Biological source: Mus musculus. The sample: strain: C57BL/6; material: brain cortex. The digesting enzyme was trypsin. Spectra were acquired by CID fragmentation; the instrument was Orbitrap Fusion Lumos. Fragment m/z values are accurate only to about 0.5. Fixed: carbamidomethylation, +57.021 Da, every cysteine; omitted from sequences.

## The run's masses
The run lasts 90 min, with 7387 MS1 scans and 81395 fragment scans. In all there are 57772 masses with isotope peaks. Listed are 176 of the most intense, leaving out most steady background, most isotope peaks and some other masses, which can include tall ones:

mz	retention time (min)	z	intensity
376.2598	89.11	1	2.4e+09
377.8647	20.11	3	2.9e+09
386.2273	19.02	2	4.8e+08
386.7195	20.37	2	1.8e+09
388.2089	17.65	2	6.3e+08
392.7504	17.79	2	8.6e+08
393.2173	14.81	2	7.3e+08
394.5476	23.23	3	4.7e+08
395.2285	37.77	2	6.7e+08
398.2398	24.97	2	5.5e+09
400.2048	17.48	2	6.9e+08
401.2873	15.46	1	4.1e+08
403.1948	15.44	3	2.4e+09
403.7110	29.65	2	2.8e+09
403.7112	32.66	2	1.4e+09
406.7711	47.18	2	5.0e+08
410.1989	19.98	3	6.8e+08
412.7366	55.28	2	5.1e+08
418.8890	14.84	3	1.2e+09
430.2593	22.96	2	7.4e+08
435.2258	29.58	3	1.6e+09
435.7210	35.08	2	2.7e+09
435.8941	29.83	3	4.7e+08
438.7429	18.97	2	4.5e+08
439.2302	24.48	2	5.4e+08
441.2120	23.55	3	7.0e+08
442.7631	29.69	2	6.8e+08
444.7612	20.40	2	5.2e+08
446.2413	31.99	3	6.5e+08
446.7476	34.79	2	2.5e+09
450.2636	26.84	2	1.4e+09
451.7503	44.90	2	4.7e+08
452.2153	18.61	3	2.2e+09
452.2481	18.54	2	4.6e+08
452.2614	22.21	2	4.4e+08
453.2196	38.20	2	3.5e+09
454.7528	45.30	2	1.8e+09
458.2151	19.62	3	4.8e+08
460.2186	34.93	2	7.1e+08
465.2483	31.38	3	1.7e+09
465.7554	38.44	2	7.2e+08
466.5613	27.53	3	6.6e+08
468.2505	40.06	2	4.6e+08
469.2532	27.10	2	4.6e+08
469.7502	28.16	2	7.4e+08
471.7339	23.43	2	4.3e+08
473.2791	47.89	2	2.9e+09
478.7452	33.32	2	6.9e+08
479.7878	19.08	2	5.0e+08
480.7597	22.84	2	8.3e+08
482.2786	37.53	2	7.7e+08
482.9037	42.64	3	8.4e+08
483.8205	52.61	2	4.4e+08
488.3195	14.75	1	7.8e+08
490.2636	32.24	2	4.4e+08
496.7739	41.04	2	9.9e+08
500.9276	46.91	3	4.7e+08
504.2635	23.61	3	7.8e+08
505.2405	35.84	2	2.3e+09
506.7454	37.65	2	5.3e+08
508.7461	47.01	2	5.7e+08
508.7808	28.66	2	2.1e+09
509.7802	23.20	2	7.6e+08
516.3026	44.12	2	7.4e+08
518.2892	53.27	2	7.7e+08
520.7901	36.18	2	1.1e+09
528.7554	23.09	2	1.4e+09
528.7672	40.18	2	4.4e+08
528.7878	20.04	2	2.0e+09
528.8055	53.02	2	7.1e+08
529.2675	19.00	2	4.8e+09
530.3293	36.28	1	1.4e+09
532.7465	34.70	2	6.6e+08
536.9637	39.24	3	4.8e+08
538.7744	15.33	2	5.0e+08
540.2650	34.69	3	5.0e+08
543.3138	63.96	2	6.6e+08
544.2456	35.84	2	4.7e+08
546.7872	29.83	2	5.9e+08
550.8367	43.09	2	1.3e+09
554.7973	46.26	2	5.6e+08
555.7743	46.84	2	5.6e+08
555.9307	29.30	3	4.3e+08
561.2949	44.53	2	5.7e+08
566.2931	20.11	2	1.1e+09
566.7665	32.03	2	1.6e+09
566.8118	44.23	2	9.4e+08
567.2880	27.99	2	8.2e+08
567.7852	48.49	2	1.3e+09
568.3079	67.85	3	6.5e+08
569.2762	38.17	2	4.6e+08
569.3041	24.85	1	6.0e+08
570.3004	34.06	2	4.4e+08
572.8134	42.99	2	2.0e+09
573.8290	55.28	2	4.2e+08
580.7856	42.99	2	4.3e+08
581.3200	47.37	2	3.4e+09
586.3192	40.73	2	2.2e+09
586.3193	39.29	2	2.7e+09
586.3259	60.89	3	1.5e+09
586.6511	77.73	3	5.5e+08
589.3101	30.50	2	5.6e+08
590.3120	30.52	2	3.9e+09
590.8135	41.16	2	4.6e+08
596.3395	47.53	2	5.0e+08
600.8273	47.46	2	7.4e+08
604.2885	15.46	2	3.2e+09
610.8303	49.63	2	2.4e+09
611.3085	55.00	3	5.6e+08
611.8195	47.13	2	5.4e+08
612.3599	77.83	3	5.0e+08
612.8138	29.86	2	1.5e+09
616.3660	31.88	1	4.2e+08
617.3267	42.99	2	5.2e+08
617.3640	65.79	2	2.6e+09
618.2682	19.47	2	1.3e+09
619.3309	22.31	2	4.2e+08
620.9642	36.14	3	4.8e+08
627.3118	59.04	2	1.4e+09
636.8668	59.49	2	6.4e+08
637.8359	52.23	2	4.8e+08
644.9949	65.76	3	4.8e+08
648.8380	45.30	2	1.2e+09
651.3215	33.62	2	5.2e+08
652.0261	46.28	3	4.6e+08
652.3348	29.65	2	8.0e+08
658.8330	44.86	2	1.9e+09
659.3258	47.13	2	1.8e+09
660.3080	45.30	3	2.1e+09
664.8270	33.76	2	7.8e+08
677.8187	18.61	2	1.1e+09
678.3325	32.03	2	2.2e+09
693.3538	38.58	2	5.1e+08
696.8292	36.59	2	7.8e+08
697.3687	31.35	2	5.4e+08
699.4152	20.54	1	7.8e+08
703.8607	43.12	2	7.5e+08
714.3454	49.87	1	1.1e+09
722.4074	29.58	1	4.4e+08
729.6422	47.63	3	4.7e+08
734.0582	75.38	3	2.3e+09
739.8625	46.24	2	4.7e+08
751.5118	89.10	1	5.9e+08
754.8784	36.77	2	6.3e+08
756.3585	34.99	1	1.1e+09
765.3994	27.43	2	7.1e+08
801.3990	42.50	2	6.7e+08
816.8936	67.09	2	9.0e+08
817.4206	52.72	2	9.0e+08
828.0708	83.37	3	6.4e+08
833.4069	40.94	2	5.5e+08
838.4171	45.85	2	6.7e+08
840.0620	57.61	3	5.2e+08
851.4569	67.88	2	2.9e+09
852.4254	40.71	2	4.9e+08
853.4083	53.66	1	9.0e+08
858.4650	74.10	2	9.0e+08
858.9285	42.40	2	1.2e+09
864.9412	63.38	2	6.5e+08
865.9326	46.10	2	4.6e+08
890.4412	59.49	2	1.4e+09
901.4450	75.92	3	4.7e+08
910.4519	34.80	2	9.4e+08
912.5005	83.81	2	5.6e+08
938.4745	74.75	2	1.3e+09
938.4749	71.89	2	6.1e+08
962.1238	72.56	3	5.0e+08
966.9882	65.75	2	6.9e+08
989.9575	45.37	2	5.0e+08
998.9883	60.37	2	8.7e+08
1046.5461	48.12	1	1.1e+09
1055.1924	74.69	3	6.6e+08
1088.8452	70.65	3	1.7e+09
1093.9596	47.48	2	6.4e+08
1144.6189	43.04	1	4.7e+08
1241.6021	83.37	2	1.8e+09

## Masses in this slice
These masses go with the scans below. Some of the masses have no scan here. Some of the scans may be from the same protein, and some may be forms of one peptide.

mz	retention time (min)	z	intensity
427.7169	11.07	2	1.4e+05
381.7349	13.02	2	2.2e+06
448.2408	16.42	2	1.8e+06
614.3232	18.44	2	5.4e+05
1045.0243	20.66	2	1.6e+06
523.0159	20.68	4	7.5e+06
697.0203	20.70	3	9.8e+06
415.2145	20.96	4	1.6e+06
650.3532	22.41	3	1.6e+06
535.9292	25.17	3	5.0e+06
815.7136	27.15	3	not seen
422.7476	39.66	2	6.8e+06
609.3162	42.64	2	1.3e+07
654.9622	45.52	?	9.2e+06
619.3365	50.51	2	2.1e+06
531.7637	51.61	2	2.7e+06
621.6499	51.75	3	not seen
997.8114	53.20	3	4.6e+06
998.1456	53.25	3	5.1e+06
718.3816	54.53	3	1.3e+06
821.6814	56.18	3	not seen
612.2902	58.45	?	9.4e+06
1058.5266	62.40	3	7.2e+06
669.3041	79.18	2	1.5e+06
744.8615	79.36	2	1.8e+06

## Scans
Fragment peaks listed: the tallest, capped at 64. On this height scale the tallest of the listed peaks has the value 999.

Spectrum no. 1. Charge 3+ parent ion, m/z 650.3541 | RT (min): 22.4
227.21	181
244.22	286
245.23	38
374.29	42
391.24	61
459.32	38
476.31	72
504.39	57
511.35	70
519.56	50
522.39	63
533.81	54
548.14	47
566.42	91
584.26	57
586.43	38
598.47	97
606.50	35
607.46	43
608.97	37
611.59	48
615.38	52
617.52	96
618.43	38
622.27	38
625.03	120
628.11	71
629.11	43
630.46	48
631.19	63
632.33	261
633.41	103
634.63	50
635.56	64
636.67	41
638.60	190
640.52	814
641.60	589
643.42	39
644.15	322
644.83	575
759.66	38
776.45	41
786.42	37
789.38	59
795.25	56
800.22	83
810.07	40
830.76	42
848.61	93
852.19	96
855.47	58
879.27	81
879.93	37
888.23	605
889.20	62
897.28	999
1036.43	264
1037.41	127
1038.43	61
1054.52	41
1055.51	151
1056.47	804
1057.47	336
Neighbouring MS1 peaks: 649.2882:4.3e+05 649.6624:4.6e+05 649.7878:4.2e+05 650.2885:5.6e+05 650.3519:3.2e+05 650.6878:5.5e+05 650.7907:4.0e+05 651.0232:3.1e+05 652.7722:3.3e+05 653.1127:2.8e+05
Putative peptide: RPPPPRPPQAPPSAAAADR (firm)
Protein: Neuroligin 4-like (Nlgn4l, B0F2B4)
Fragment matches:
855.47 y9
1054.52 y11
625.03 y13++
800.22 y16++
848.61 y17++
566.42 y17+++
897.28 y18++
598.47 y18+++
759.66 b15++
888.23 b18++
1036.43 y11-H2O
1037.41 y11-H2O isotope

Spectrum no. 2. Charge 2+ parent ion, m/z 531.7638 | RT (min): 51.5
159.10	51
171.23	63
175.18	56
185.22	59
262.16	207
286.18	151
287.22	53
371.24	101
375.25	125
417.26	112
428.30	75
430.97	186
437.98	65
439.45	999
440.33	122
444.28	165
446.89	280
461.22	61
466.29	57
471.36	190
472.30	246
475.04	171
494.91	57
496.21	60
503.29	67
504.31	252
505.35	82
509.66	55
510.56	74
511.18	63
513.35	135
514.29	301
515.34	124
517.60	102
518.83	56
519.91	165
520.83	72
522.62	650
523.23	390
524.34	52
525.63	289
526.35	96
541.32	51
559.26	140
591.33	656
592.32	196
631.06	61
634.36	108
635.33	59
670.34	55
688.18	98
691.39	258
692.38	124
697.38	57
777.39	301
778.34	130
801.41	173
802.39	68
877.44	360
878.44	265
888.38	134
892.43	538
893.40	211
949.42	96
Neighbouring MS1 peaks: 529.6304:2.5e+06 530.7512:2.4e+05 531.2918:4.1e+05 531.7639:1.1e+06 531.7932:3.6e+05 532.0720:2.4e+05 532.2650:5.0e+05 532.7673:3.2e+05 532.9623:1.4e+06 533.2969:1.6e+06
Putative peptide: GLDWSELSR (firm)
Protein: Astrotactin-1 (Astn1, Q61137)
Fragment matches:
175.18 y1
262.16 y2
375.25 y3
504.31 y4
591.33 y5
777.39 y6
892.43 y7
446.89 y7++
503.29 y8++
171.23 b2
286.18 b3
472.30 b4
559.26 b5
688.18 b6
801.41 b7
888.38 b8
541.32 b5-H2O
670.34 b6-H2O
444.28 a4
522.62 parent-H2O++
159.10 imm. W
505.35 y4 isotope
592.32 y5 isotope
778.34 y6 isotope
802.39 b7 isotope
893.40 y7 isotope

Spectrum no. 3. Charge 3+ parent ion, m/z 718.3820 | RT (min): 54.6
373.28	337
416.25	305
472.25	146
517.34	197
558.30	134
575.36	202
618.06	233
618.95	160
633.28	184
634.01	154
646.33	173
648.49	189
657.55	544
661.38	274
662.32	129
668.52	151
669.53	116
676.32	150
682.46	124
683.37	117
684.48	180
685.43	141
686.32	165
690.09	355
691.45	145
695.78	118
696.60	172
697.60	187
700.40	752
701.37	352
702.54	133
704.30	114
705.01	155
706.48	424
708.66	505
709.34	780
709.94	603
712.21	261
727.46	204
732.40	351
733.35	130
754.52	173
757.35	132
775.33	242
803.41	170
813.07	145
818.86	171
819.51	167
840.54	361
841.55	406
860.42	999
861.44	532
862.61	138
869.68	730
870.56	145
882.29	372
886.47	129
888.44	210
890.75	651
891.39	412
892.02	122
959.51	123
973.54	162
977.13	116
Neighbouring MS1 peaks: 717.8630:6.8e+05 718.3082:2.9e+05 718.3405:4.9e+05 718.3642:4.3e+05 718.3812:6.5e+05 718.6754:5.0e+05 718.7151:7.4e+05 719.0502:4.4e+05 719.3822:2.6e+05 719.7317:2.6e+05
Putative peptide: VDKEAALLPSGLALEETPDGK (good)
Protein: MAM domain-containing glycosylphosphatidylinositol anchor protein 1 (Mdga1, Q0PMG2)
Fragment matches:
416.25 y4
517.34 y5
646.33 y6
775.33 y7
888.44 y8
959.51 y9
657.55 y13++
841.55 y17++
472.25 b4
727.46 b7
840.54 b8
690.09 b14++
754.52 b15++
869.68 b17++
757.35 y7-H2O

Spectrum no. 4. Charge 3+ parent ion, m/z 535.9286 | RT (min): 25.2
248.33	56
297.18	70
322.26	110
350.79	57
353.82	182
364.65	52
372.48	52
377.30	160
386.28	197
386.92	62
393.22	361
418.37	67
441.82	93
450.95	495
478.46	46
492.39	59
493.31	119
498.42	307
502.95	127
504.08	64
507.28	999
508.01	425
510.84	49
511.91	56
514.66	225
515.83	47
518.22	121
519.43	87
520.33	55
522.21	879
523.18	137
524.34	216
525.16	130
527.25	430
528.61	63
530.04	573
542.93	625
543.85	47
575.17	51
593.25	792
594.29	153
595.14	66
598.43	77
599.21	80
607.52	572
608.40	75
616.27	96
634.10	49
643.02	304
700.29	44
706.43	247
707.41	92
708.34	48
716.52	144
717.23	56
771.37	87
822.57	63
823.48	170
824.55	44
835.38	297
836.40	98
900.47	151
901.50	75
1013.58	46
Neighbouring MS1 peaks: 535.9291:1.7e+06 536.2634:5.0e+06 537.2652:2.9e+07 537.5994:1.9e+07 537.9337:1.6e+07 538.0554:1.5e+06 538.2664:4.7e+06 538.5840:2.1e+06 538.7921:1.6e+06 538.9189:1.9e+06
Putative peptide: TPRPM[+15.9949]TAELAEAM[+15.9949]R (firm)
Protein: Contactin-associated protein 1 (Cntnap1, O54991)
Fragment matches:
322.26 y2
393.22 y3
522.21 y4
593.25 y5
297.18 y5++
706.43 y6
353.82 y6++
835.38 y7
418.37 y7++
599.21 b5
700.29 b6
350.79 b6++
771.37 b7
386.28 b7++
900.47 b8
450.95 b8++
1013.58 b9
507.28 b9++
542.93 b10++
607.52 b11++
643.02 b12++
716.52 b13++
575.17 y5-H2O
377.30 b7-H2O++
441.82 b8-H2O++
498.42 b9-H2O++
530.04 parent-H2O+++
523.18 y4 isotope
594.29 y5 isotope
707.41 y6 isotope
836.40 y7 isotope
901.50 b8 isotope

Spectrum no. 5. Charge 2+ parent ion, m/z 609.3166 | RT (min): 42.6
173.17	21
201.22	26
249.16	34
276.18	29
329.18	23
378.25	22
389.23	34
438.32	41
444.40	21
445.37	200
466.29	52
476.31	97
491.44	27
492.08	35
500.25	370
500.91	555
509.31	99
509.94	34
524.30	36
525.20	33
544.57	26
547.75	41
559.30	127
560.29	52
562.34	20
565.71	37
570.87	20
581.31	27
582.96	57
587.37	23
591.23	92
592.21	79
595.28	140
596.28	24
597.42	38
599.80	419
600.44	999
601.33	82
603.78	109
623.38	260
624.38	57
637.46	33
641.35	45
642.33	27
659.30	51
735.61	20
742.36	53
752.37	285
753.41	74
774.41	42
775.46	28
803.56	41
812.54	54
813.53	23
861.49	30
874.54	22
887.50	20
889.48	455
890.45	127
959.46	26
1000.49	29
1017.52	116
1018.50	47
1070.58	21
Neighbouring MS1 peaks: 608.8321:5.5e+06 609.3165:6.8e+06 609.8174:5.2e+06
Putative peptide: SIQHEFSLTR (firm)
Protein: Thy-1 membrane glycoprotein (Thy1, P01831)
Fragment matches:
276.18 y2
389.23 y3
476.31 y4
623.38 y5
752.37 y6
889.48 y7
445.37 y7++
1017.52 y8
509.31 y8++
201.22 b2
329.18 b3
466.29 b4
595.28 b5
742.36 b6
1000.49 y8-NH3
500.25 y8-H2O++
173.17 a2
438.32 a4
600.44 parent-H2O++
596.28 b5 isotope
624.38 y5 isotope
753.41 y6 isotope
890.45 y7 isotope
1018.50 y8 isotope

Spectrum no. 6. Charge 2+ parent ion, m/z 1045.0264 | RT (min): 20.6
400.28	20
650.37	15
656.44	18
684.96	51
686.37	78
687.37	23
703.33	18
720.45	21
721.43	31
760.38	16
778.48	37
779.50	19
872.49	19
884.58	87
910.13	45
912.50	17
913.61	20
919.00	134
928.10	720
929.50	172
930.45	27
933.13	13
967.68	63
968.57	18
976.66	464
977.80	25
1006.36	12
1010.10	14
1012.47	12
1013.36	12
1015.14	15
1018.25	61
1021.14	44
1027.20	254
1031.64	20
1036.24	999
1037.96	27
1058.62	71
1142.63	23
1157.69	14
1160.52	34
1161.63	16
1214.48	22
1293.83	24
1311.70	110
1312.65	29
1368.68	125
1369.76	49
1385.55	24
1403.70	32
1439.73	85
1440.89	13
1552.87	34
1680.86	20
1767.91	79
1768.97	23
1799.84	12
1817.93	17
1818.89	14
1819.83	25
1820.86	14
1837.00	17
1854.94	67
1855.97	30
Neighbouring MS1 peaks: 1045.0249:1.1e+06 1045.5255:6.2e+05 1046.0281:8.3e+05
Putative peptide: HPSSQLAGPGVEGGEGTQKPR (firm)
Protein: Proline-rich transmembrane protein 2 (Prrt2, E9PUL5)
Fragment matches:
400.28 y3
686.37 y6
872.49 y8
929.50 y9
1058.62 y10
1311.70 y13
1368.68 y14
684.96 y14++
1439.73 y15
720.45 y15++
1552.87 y16
1767.91 y18
884.58 y18++
1854.94 y19
928.10 y19++
976.66 y20++
650.37 b6
721.43 b7
778.48 b8
1160.52 b12
1403.70 b15
1817.93 b19
919.00 y19-H2O++
967.68 y20-H2O++
703.33 b7-H2O
760.38 b8-H2O
1142.63 b12-H2O
1385.55 b15-H2O
1799.84 b19-H2O
1036.24 parent-H2O++
687.37 y6 isotope
779.50 b8 isotope
930.45 y9 isotope
1161.63 b12 isotope
1312.65 y13 isotope
1369.76 y14 isotope
1440.89 y15 isotope
1768.97 y18 isotope
1818.89 b19 isotope
1855.97 y19 isotope

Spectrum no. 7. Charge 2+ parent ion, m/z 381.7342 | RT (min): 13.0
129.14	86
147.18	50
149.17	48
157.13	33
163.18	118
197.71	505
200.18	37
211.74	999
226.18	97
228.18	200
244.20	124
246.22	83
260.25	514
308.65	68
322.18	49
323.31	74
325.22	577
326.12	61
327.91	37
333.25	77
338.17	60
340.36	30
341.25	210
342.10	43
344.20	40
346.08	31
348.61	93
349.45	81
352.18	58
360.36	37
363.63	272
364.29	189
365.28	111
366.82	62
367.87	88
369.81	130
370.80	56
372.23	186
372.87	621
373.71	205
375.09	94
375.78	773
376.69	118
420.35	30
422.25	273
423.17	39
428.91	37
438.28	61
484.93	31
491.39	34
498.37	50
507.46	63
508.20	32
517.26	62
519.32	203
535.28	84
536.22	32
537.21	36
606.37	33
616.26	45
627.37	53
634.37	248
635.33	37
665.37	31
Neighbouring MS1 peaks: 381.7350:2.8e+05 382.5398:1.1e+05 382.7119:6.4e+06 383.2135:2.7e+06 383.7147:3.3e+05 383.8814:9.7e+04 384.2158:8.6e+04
Putative peptide: RAPPPPK (firm)
Protein: SH3 and multiple ankyrin repeat domains protein 3 (Shank3, Q4ACU6)
Fragment matches:
147.18 y1
244.20 y2
341.25 y3
438.28 y4
535.28 y5
606.37 y6
228.18 b2
325.22 b3
422.25 b4
211.74 b4++
519.32 b5
260.25 b5++
226.18 y2-H2O
323.31 y3-H2O
200.18 a2
129.14 a1 or y1-H2O
372.87 parent-H2O++
423.17 b4 isotope
536.22 y5 isotope

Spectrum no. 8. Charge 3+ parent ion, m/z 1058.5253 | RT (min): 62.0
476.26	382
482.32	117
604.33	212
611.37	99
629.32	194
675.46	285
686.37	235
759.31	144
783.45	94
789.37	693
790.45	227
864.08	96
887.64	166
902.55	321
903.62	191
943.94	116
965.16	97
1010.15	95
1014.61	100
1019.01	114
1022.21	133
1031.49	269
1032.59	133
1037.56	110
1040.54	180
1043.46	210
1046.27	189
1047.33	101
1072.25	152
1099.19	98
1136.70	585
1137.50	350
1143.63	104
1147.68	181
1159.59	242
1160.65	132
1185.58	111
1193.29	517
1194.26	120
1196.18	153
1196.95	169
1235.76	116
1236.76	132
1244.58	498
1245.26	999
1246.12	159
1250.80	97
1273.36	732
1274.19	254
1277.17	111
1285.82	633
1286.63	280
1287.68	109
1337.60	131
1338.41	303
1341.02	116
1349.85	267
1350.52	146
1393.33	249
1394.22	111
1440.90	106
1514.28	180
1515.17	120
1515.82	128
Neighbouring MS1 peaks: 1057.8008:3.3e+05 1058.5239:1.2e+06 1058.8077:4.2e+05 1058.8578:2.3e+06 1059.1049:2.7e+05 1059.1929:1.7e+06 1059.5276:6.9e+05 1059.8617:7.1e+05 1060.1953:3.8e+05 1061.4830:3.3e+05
Putative peptide: ALESVEGPPPPGNQAAEELQQEINAQSLEK (firm)
Protein: Phosphatidylinositol 3,4,5-trisphosphate-dependent Rac exchanger 1 protein (Prex1, Q69ZK0)
Fragment matches:
476.26 y4
604.33 y5
675.46 y6
789.37 y7
902.55 y8
1031.49 y9
1159.59 y10
1287.68 y11
965.16 y17++
1022.21 y18++
1099.19 y20++
1147.68 y21++
1196.18 y22++
1244.58 y23++
1273.36 y24++
1337.60 y25++
629.32 b6
686.37 b7
783.45 b8
1515.82 b16
887.64 b18++
943.94 b19++
1072.25 b21++
1136.70 b22++
1193.29 b23++
1285.82 b25++
1349.85 b26++
1393.33 b27++
1514.28 b29++
611.37 b6-H2O
1440.90 b28-H2O++
790.45 y7 isotope
903.62 y8 isotope
1032.59 y9 isotope
1160.65 y10 isotope

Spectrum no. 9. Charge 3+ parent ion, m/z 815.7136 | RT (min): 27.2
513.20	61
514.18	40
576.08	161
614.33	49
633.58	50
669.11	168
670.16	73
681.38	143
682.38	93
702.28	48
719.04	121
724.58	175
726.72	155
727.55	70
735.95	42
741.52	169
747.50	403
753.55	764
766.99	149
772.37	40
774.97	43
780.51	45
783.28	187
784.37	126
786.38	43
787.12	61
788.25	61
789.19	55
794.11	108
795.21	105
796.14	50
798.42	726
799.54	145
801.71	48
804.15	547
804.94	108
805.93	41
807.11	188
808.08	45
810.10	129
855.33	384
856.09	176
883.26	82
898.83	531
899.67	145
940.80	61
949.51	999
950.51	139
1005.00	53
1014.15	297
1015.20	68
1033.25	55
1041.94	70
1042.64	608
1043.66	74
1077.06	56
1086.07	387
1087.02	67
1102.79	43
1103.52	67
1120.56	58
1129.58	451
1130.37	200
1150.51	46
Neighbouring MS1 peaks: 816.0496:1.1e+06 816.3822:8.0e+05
Putative peptide: STSSGETSSGLDADGHFKPSPQPR (good)
Protein: Microtubule-associated protein 9 (Map9, Q3TRR0)
Fragment matches:
681.38 y6
1150.51 y10
576.08 y10++
669.11 y12++
726.72 y13++
783.28 y14++
855.33 y16++
898.83 y17++
883.26 b18++

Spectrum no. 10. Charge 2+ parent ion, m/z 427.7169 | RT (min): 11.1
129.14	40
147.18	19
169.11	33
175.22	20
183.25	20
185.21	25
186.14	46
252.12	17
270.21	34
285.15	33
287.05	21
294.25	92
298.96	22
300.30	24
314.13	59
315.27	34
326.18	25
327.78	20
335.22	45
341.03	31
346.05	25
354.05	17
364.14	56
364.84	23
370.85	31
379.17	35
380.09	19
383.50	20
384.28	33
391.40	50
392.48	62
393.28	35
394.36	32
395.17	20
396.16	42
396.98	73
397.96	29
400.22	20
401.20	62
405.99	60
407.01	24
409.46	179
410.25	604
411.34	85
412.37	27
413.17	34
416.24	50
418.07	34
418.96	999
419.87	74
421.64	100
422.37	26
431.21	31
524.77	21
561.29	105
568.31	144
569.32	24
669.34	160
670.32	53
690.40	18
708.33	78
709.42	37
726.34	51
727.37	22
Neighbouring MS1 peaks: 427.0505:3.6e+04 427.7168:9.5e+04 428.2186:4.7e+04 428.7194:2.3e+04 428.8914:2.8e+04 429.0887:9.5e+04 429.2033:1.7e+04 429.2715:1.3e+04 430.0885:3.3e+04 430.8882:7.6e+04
Putative peptide: GQTHHFK (good)
Protein: Cystine/glutamate transporter (Slc7a11, Q9WTR6)
Fragment matches:
147.18 y1
294.25 y2
431.21 y3
568.31 y4
669.34 y5
186.14 b2
561.29 b5
708.33 b6
129.14 y1-H2O
169.11 b2-NH3
270.21 b3-NH3
690.40 b6-H2O
418.96 parent-H2O++
569.32 y4 isotope
670.32 y5 isotope
709.42 b6 isotope

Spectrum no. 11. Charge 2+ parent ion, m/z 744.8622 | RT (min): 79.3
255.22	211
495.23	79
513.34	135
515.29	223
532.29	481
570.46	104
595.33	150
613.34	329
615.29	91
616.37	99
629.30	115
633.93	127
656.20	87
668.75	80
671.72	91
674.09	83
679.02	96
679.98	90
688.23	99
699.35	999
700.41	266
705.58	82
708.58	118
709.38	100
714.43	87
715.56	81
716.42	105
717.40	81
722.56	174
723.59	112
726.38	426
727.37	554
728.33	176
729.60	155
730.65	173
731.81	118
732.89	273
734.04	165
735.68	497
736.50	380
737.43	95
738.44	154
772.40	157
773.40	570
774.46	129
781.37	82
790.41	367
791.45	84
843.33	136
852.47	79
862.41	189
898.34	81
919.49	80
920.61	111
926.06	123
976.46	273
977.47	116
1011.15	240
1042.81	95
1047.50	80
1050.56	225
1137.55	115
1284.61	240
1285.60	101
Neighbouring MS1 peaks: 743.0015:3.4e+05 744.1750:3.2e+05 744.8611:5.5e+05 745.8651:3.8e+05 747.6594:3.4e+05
Putative peptide: LLNTAGGYPYSFW (firm)
Protein: Contactin-associated protein 1 (Cntnap1, O54991)
Fragment matches:
699.35 y5
862.41 y6
919.49 y7
976.46 y8
1047.50 y9
513.34 b5
570.46 b6
790.41 b8
1050.56 b10
1137.55 b11
1284.61 b12
495.23 b5-H2O
772.40 b8-H2O
773.40 b8-NH3
735.68 parent-H2O++
700.41 y5 isotope
774.46 b8-NH3 isotope
791.45 b8 isotope
977.47 y8 isotope
1285.60 b12 isotope

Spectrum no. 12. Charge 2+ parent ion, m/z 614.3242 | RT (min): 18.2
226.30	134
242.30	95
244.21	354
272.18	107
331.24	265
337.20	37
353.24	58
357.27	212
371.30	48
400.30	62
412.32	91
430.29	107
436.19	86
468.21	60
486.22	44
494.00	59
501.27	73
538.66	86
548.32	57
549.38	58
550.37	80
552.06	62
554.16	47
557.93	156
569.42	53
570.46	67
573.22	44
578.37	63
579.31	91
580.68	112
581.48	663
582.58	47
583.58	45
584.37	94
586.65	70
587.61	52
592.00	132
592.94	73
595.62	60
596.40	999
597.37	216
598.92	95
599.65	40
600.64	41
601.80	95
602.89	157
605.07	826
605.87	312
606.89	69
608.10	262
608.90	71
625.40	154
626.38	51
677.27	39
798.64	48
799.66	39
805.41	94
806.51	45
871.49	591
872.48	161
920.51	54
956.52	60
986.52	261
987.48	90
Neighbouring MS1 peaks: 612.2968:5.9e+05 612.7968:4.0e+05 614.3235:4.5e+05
Putative peptide: IKDPM[+15.9949]PQGAPR at M+2 (good)
Protein: Phosphatidylinositol 3,4,5-trisphosphate-dependent Rac exchanger 1 protein (Prex1, Q69ZK0)
Fragment matches:
272.18 y2
400.30 y4
625.40 y6
242.30 b2
357.27 b3
584.37 b5-NH3
626.38 y6 isotope

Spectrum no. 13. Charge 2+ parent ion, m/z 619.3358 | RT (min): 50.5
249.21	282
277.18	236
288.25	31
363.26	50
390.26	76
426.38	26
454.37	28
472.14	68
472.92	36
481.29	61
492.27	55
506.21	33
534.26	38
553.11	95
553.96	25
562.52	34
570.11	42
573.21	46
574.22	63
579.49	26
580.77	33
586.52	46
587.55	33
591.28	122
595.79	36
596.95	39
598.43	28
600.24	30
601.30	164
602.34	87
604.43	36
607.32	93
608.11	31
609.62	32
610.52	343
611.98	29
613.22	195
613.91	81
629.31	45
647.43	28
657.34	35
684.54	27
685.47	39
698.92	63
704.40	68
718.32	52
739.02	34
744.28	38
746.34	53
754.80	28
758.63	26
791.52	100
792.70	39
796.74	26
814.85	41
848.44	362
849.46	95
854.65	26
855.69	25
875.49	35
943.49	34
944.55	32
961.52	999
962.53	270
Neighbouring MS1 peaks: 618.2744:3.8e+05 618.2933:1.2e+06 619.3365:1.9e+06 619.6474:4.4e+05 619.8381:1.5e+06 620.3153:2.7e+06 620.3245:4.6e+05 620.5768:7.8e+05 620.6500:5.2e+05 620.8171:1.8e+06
Putative peptide: YILGSIVESEK (firm)
Protein: Rho guanine nucleotide exchange factor 10 (Arhgef10, Q8C033)
Fragment matches:
363.26 y3
492.27 y4
591.28 y5
704.40 y6
791.52 y7
848.44 y8
961.52 y9
277.18 b2
390.26 b3
534.26 b5
647.43 b6
875.49 b8
573.21 y5-H2O
943.49 y9-H2O
629.31 b6-H2O
249.21 a2
610.52 parent-H2O++
792.70 y7 isotope
849.46 y8 isotope

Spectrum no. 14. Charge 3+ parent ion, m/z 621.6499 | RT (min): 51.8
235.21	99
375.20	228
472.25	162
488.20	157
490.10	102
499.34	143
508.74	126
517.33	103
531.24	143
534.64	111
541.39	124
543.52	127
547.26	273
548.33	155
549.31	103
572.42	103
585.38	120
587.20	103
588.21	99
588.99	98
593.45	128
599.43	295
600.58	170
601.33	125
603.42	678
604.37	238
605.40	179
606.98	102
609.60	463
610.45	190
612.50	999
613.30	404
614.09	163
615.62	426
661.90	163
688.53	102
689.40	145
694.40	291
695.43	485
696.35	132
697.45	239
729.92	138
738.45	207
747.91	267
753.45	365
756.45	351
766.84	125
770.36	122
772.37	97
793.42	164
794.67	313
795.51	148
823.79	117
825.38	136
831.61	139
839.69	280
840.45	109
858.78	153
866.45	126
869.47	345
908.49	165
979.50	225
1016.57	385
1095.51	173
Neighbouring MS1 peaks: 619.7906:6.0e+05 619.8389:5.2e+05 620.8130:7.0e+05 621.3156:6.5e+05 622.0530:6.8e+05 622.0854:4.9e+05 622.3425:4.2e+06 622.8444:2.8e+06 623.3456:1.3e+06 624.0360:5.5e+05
Putative peptide: LAALTAAQQEAM[+15.9949]EELQK at M+2 (speculative); or MKAKPSHQATSM[+15.9949]SSSLR (speculative)
Different peptides fit this precursor.
Protein: S phase cyclin A-associated protein in the ER (Scaper, F8VQ70), if the peptide is right
Fragment matches for the first candidate:
517.33 y4
793.42 y6
541.39 b6
612.50 b7
599.43 b12-H2O++
499.34 b10++ or y4-H2O

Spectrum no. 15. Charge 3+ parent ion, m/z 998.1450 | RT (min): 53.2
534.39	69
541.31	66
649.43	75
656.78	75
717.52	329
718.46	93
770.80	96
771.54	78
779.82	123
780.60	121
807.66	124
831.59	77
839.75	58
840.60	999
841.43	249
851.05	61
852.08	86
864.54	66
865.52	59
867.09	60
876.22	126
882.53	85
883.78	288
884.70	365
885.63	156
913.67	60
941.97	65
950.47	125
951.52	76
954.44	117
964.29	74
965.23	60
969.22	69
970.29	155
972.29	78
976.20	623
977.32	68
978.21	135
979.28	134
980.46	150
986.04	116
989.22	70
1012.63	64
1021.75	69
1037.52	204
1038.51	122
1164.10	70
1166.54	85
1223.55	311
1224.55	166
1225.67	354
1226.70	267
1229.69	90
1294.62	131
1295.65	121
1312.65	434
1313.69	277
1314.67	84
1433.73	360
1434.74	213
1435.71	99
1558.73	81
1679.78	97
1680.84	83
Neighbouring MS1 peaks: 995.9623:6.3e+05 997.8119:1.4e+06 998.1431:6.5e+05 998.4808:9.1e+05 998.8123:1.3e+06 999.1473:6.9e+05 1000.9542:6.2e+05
Putative peptide: APSERPGTSAGTLSPM[+15.9949]PLGESGEDDVFLR at M+3 (good)
Protein: PH and SEC7 domain-containing protein 3 (Psd3, Q2PFD7)
Fragment matches:
534.39 y4
649.43 y5
950.47 y8
1037.52 y9
1166.54 y10
1223.55 y11
1433.73 y13
717.52 y13++
839.75 y15++
541.31 b5
954.44 b10
1225.67 b13
1312.65 b14
656.78 b14++
883.78 b18++
951.52 y8 isotope
1038.51 y9 isotope
1224.55 y11 isotope
1226.70 b13 isotope
1313.69 b14 isotope
1434.74 y13 isotope

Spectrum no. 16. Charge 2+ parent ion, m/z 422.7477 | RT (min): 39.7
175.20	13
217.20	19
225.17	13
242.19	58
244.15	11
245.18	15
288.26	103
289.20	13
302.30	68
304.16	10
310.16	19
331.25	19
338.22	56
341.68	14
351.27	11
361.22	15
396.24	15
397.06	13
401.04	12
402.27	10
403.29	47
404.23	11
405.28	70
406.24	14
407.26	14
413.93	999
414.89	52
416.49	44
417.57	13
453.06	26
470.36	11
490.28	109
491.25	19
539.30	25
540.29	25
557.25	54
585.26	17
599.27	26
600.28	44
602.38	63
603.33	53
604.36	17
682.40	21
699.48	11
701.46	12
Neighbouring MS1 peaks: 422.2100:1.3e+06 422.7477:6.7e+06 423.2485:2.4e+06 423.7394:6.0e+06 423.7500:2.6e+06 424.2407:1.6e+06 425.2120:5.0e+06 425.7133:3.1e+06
Putative peptide: QLLSDLR (good); or QILSDLR (speculative)
The sequence fits with Ile and with Leu.
Protein: Acyl-coenzyme A thioesterase 11 (Acot11, Q8VHQ9) (or a close relative)
Fragment matches for the first candidate:
288.26 y2
403.29 y3
490.28 y4
302.30 y5++
242.19 b2
557.25 b5
338.22 b3-NH3
539.30 b5-H2O
413.93 parent-H2O++
404.23 y3 isotope
491.25 y4 isotope

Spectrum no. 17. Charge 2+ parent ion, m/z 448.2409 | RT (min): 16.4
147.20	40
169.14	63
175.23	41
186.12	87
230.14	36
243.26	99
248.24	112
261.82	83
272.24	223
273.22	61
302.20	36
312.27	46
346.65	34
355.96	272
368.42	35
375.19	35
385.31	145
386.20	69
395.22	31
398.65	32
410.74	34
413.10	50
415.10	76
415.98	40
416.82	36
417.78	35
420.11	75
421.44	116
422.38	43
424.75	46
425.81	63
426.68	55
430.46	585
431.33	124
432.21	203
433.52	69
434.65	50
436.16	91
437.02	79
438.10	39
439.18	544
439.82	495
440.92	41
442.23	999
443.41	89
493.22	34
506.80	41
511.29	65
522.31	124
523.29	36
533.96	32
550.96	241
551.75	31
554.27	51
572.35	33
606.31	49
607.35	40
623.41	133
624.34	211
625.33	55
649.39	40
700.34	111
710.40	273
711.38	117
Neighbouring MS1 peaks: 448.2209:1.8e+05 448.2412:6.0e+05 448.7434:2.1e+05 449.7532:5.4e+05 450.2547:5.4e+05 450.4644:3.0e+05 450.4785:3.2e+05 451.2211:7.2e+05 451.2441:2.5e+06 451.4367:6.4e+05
Putative peptide: GQSTHLPR (firm)
Protein: Inverted formin-2 (Inf2, Q0GNC1)
Fragment matches:
175.23 y1
272.24 y2
385.31 y3
522.31 y4
261.82 y4++
623.41 y5
710.40 y6
355.96 y6++
186.12 b2
511.29 b5
624.34 b6
169.14 b2-NH3
493.22 b5-H2O
439.18 parent-H2O++
523.29 y4 isotope
625.33 b6 isotope
711.38 y6 isotope

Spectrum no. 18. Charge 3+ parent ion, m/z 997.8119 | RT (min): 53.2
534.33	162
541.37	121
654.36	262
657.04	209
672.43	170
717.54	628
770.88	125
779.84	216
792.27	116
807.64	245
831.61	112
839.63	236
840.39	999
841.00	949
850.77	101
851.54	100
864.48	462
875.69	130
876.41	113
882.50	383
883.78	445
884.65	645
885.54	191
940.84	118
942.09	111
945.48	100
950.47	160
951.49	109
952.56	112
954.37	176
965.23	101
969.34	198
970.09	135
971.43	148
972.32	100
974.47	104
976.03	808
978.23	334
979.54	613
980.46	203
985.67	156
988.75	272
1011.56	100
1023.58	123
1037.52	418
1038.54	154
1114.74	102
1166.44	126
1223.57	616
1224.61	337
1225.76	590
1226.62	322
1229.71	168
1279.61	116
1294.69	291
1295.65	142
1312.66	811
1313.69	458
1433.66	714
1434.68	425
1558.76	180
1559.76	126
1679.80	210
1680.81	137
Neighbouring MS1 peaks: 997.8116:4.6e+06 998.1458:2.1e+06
Putative peptide: APSERPGTSAGTLSPM[+15.9949]PLGESGEDDVFLR at M+2 (good)
Protein: PH and SEC7 domain-containing protein 3 (Psd3, Q2PFD7)
Fragment matches:
534.33 y4
950.47 y8
1037.52 y9
1166.44 y10
1223.57 y11
1433.66 y13
717.54 y13++
839.63 y15++
541.37 b5
954.37 b10
1312.66 b14
657.04 b14++
883.78 b18++
876.41 y7-NH3
1011.56 b11 or b21-H2O++
951.49 y8 isotope
1038.54 y9 isotope
1224.61 y11 isotope
1313.69 b14 isotope
1434.68 y13 isotope

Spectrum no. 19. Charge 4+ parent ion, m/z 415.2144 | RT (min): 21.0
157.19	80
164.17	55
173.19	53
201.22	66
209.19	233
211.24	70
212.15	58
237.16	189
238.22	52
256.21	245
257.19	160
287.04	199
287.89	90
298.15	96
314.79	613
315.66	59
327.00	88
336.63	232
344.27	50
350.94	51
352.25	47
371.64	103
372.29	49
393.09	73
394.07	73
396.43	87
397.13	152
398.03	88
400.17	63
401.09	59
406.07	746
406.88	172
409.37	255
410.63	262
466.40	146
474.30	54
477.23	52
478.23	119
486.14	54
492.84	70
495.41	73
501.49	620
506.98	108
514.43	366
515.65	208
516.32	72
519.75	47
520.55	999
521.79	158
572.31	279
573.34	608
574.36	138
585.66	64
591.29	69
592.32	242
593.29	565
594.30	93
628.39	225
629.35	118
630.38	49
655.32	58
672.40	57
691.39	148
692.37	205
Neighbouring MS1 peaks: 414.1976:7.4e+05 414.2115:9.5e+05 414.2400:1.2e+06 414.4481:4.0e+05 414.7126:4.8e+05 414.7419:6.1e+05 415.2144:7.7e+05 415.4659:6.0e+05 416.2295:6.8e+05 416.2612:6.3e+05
Putative peptide: M[+15.9949]TSHVVNEIDNILR at M+1 (firm)
Protein: Voltage-gated potassium channel subunit beta-1 (Kcnab1, P63143)
Fragment matches:
593.29 y10++
237.16 b4++
572.31 b5
514.43 b9++
157.19 y1-H2O
410.63 parent-H2O++++

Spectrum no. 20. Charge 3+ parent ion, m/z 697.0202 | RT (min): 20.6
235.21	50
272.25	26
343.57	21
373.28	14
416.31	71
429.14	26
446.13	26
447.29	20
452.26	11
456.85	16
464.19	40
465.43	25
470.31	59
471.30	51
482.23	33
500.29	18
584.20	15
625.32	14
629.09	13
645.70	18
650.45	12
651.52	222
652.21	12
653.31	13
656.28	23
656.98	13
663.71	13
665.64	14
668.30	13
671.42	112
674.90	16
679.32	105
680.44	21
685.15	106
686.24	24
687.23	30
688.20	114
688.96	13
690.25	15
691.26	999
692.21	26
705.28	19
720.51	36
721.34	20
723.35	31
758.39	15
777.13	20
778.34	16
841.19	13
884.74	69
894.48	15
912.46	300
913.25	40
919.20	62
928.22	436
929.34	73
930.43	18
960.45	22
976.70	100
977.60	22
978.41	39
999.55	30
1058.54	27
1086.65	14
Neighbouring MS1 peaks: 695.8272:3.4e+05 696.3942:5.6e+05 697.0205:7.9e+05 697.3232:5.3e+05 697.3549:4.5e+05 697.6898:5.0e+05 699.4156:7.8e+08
The same neutral mass as scan 6, in a different charge state and at about the same time. Shared peaks include that scan's y10, y14++, y15++, y18++, y19++ and y20++.
Putative peptide: HPSSQLAGPGVEGGEGTQKPR (firm)
Protein: Proline-rich transmembrane protein 2 (Prrt2, E9PUL5)
Fragment matches:
272.25 y2
1058.54 y10
656.28 y13++
685.15 y14++
720.51 y15++
777.13 y16++
884.74 y18++
928.22 y19++
976.70 y20++
651.52 y20+++
235.21 b2
912.46 y9-NH3
691.26 parent-H2O+++

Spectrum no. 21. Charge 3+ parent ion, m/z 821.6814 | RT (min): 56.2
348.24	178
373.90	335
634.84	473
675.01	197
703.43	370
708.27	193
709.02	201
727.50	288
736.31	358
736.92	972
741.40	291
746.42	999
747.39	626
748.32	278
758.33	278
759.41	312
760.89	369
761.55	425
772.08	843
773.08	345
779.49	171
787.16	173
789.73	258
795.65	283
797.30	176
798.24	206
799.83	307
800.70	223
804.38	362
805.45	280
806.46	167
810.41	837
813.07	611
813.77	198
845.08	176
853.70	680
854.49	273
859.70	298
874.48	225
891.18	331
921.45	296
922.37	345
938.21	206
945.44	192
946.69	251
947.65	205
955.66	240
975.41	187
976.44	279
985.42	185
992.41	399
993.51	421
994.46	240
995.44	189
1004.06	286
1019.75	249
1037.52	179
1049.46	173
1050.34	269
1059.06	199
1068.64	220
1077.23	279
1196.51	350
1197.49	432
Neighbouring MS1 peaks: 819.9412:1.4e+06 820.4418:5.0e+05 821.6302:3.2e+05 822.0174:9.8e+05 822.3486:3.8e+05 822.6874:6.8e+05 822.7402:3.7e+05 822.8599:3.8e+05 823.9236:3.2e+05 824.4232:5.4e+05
Putative peptide: FYFNGEYAGFDEM[+15.9949]QPTAESGGK at M+2 (good)
Protein: Phosphoserine phosphatase (Psph, Q99LS3)
Fragment matches:
348.24 y4
746.42 y8
373.90 y8++
874.48 y9
945.44 y18++
758.33 b6
921.45 b7
992.41 b8
1049.46 b9
1196.51 b10
741.40 b6-NH3
975.41 b8-NH3
747.39 y8 isotope

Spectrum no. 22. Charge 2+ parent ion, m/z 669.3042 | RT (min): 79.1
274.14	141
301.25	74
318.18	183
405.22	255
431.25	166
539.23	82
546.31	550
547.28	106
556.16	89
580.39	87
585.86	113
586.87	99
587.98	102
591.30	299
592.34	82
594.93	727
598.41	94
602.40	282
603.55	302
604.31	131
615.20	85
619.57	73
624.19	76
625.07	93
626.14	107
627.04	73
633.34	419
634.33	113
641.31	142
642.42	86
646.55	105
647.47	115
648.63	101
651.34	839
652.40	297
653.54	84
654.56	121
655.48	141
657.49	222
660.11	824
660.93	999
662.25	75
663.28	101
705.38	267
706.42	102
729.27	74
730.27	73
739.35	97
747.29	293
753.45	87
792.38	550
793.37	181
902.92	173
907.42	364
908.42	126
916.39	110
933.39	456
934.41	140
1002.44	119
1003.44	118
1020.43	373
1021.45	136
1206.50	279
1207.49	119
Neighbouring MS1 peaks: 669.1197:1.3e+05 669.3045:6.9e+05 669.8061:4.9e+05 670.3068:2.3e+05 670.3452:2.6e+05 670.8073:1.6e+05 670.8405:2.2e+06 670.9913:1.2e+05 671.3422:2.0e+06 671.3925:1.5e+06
Putative peptide: STELDSNWSWL (firm)
Protein: ADP-ribosylation factor GTPase-activating protein 2 (Arfgap2, Q99K28)
Fragment matches:
405.22 y3
591.30 y4
705.38 y5
792.38 y6
907.42 y7
431.25 b4
546.31 b5
633.34 b6
747.29 b7
933.39 b8
1206.50 b10
615.20 b6-H2O
729.27 b7-H2O
916.39 b8-NH3
318.18 b3 or y2
1002.44 b9-H2O or y8-H2O
1020.43 y8 or b9
660.11 parent-H2O++
547.28 b5 isotope
592.34 y4 isotope
634.33 b6 isotope
706.42 y5 isotope
793.37 y6 isotope
908.42 y7 isotope
934.41 b8 isotope
1207.49 b10 isotope

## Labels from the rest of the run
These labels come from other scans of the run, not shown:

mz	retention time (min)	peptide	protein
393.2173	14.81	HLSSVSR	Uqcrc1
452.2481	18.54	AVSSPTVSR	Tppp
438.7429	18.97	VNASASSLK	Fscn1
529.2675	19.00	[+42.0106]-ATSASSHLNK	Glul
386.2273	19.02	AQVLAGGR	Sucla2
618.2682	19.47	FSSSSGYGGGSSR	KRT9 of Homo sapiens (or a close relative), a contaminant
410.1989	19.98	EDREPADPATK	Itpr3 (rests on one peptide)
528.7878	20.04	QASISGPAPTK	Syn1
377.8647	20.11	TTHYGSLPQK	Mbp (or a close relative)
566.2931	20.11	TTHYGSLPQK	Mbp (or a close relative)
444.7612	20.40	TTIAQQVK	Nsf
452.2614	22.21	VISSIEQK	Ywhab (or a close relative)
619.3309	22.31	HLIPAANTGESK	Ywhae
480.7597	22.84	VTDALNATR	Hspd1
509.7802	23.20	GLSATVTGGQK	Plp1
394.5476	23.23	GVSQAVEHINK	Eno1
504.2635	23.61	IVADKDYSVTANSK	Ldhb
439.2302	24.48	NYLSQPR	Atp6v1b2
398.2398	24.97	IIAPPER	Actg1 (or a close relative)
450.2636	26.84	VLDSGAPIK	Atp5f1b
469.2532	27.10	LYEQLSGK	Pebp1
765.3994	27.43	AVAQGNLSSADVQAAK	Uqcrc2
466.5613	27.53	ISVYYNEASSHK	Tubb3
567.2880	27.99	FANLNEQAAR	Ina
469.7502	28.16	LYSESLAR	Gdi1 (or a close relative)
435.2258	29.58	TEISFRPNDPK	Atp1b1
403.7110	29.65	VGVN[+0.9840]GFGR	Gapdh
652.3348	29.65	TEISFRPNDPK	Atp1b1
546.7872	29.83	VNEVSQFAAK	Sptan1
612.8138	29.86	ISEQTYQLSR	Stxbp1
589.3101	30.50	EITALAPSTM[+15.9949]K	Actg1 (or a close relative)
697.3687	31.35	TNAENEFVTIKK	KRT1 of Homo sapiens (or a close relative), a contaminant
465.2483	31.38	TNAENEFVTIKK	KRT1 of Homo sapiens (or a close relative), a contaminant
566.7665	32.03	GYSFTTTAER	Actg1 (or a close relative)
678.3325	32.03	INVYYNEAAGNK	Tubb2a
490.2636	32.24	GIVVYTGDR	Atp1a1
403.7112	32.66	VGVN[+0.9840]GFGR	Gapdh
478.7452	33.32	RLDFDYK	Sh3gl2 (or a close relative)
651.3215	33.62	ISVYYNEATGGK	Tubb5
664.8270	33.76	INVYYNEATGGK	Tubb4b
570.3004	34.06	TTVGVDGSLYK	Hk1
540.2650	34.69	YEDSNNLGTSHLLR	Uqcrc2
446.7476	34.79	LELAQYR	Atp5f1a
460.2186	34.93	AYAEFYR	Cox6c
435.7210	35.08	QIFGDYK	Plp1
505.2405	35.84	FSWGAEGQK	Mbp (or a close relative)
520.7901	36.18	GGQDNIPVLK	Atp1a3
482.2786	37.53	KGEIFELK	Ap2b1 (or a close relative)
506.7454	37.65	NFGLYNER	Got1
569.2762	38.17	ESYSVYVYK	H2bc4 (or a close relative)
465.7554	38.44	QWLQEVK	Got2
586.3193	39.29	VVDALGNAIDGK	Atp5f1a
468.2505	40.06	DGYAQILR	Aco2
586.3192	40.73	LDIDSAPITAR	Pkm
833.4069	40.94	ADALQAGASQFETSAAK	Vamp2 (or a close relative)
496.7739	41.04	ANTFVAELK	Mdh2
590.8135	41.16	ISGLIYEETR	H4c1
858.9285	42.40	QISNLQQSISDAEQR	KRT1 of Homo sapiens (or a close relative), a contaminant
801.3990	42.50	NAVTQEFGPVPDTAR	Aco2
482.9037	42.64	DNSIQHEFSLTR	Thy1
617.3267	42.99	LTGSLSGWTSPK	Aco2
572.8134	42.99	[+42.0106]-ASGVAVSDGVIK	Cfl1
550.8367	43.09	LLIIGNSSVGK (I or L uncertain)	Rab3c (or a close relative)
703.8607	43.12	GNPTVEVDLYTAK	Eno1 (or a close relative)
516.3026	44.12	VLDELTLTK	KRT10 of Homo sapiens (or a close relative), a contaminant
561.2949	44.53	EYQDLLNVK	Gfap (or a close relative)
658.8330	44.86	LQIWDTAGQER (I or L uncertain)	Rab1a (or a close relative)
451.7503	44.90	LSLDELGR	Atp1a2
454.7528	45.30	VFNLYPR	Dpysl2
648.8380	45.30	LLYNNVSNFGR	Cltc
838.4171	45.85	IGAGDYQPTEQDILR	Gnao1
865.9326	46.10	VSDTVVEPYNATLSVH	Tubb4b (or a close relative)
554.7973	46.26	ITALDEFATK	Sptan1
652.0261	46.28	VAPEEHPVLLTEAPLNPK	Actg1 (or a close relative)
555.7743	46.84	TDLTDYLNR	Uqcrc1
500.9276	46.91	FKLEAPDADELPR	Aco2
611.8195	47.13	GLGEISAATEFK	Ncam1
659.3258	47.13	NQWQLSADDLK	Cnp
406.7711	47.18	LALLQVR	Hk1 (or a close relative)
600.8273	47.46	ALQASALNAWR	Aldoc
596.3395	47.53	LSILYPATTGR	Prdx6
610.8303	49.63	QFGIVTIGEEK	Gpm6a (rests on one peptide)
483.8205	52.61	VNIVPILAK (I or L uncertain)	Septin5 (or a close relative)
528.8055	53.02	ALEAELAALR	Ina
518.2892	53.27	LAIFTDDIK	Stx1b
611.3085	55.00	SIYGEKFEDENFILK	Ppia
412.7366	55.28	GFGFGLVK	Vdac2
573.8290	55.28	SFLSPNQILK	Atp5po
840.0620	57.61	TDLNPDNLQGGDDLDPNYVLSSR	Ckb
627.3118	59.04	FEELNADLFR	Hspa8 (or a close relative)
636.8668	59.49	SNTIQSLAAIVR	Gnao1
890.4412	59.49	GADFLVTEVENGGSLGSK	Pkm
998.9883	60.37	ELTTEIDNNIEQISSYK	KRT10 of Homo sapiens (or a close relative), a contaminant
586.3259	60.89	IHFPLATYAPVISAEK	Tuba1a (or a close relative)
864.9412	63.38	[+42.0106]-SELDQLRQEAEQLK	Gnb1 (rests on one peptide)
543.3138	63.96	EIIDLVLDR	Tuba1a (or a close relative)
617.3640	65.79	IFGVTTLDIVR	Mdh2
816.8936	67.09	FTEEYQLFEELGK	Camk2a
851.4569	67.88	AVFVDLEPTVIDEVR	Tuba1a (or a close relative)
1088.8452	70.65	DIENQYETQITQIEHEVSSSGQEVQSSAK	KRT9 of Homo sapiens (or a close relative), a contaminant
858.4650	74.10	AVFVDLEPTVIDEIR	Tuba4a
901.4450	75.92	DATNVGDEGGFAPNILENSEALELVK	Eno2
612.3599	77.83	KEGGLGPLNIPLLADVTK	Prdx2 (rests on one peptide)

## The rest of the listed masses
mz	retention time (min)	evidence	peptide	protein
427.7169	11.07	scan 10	GQTHHFK	Slc7a11
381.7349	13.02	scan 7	RAPPPPK	Shank3
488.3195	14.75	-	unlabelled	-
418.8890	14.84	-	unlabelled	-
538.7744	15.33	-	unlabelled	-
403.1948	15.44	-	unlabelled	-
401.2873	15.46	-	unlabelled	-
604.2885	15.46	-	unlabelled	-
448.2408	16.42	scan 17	GQSTHLPR	Inf2
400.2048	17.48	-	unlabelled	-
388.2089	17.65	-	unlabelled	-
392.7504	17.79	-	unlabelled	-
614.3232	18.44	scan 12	IKDPM[+15.9949]PQGAPR at M+2	Prex1
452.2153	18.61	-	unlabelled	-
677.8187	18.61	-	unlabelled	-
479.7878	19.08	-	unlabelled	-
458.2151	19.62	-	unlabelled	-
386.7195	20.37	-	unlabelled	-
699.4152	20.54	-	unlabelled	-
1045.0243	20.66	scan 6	HPSSQLAGPGVEGGEGTQKPR	Prrt2
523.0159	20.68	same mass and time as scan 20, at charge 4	HPSSQLAGPGVEGGEGTQKPR	Prrt2
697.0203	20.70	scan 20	HPSSQLAGPGVEGGEGTQKPR	Prrt2
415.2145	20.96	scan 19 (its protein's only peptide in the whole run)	M[+15.9949]TSHVVNEIDNILR at M+1	Kcnab1 (rests on one peptide)
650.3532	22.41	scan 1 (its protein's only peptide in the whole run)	RPPPPRPPQAPPSAAAADR	Nlgn4l (rests on one peptide)
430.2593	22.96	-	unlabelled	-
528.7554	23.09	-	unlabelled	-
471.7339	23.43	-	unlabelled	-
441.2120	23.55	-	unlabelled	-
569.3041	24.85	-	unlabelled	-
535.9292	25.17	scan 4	TPRPM[+15.9949]TAELAEAM[+15.9949]R	Cntnap1
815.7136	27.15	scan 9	STSSGETSSGLDADGHFKPSPQPR	Map9
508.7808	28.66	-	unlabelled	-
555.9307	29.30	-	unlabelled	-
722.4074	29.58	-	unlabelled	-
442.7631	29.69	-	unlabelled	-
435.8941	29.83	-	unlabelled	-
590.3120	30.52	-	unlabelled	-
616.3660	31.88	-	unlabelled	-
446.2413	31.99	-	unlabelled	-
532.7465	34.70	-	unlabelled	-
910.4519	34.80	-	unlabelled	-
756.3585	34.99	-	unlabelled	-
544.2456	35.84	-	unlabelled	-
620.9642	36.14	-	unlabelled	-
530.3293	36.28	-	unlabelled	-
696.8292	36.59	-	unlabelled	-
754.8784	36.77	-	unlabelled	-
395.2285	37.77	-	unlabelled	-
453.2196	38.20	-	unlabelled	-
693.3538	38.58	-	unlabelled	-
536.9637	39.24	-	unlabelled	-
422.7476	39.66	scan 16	QLLSDLR	Acot11 (or a close relative)
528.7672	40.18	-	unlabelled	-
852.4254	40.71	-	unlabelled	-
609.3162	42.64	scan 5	SIQHEFSLTR	Thy1
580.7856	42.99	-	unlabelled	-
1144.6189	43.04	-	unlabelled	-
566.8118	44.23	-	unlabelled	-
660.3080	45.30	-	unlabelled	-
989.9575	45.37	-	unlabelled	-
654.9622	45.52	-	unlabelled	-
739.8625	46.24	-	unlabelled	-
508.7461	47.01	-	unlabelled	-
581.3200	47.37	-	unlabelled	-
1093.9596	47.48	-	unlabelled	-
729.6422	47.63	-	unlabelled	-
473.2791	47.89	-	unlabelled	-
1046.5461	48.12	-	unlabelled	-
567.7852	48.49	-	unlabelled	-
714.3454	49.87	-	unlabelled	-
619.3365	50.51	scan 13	YILGSIVESEK	Arhgef10
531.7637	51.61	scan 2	GLDWSELSR	Astn1
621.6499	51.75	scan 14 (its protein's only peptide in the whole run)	LAALTAAQQEAM[+15.9949]EELQK at M+2 (only a guess)	Scaper, if the peptide is right (rests on one peptide)
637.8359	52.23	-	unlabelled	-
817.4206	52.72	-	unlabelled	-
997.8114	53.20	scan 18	APSERPGTSAGTLSPM[+15.9949]PLGESGEDDVFLR at M+2	Psd3
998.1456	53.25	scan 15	APSERPGTSAGTLSPM[+15.9949]PLGESGEDDVFLR at M+3	Psd3
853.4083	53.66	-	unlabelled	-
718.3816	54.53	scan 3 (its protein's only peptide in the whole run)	VDKEAALLPSGLALEETPDGK	Mdga1 (rests on one peptide)
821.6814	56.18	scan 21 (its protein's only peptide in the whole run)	FYFNGEYAGFDEM[+15.9949]QPTAESGGK at M+2	Psph (rests on one peptide)
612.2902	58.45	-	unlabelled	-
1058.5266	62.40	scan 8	ALESVEGPPPPGNQAAEELQQEINAQSLEK	Prex1
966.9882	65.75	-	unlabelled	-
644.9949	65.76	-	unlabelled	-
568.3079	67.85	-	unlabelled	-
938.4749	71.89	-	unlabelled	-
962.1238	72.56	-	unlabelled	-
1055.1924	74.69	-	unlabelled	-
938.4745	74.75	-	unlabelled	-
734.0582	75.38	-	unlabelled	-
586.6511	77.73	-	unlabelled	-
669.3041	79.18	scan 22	STELDSNWSWL	Arfgap2
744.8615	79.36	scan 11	LLNTAGGYPYSFW	Cntnap1
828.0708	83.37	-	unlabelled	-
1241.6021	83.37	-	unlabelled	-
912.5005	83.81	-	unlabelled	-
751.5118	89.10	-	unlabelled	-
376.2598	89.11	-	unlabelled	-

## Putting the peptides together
- Scans 4 and 11: 2 peptides of Contactin-associated protein 1 (Cntnap1, O54991). These scans cover residues 683-695 and 1228-1241 of its 1385 residues.
- Scans 8 and 12: 2 peptides of Phosphatidylinositol 3,4,5-trisphosphate-dependent Rac exchanger 1 protein (Prex1, Q69ZK0). These scans cover residues 1462-1491 and 1627-1637 of its 1650 residues.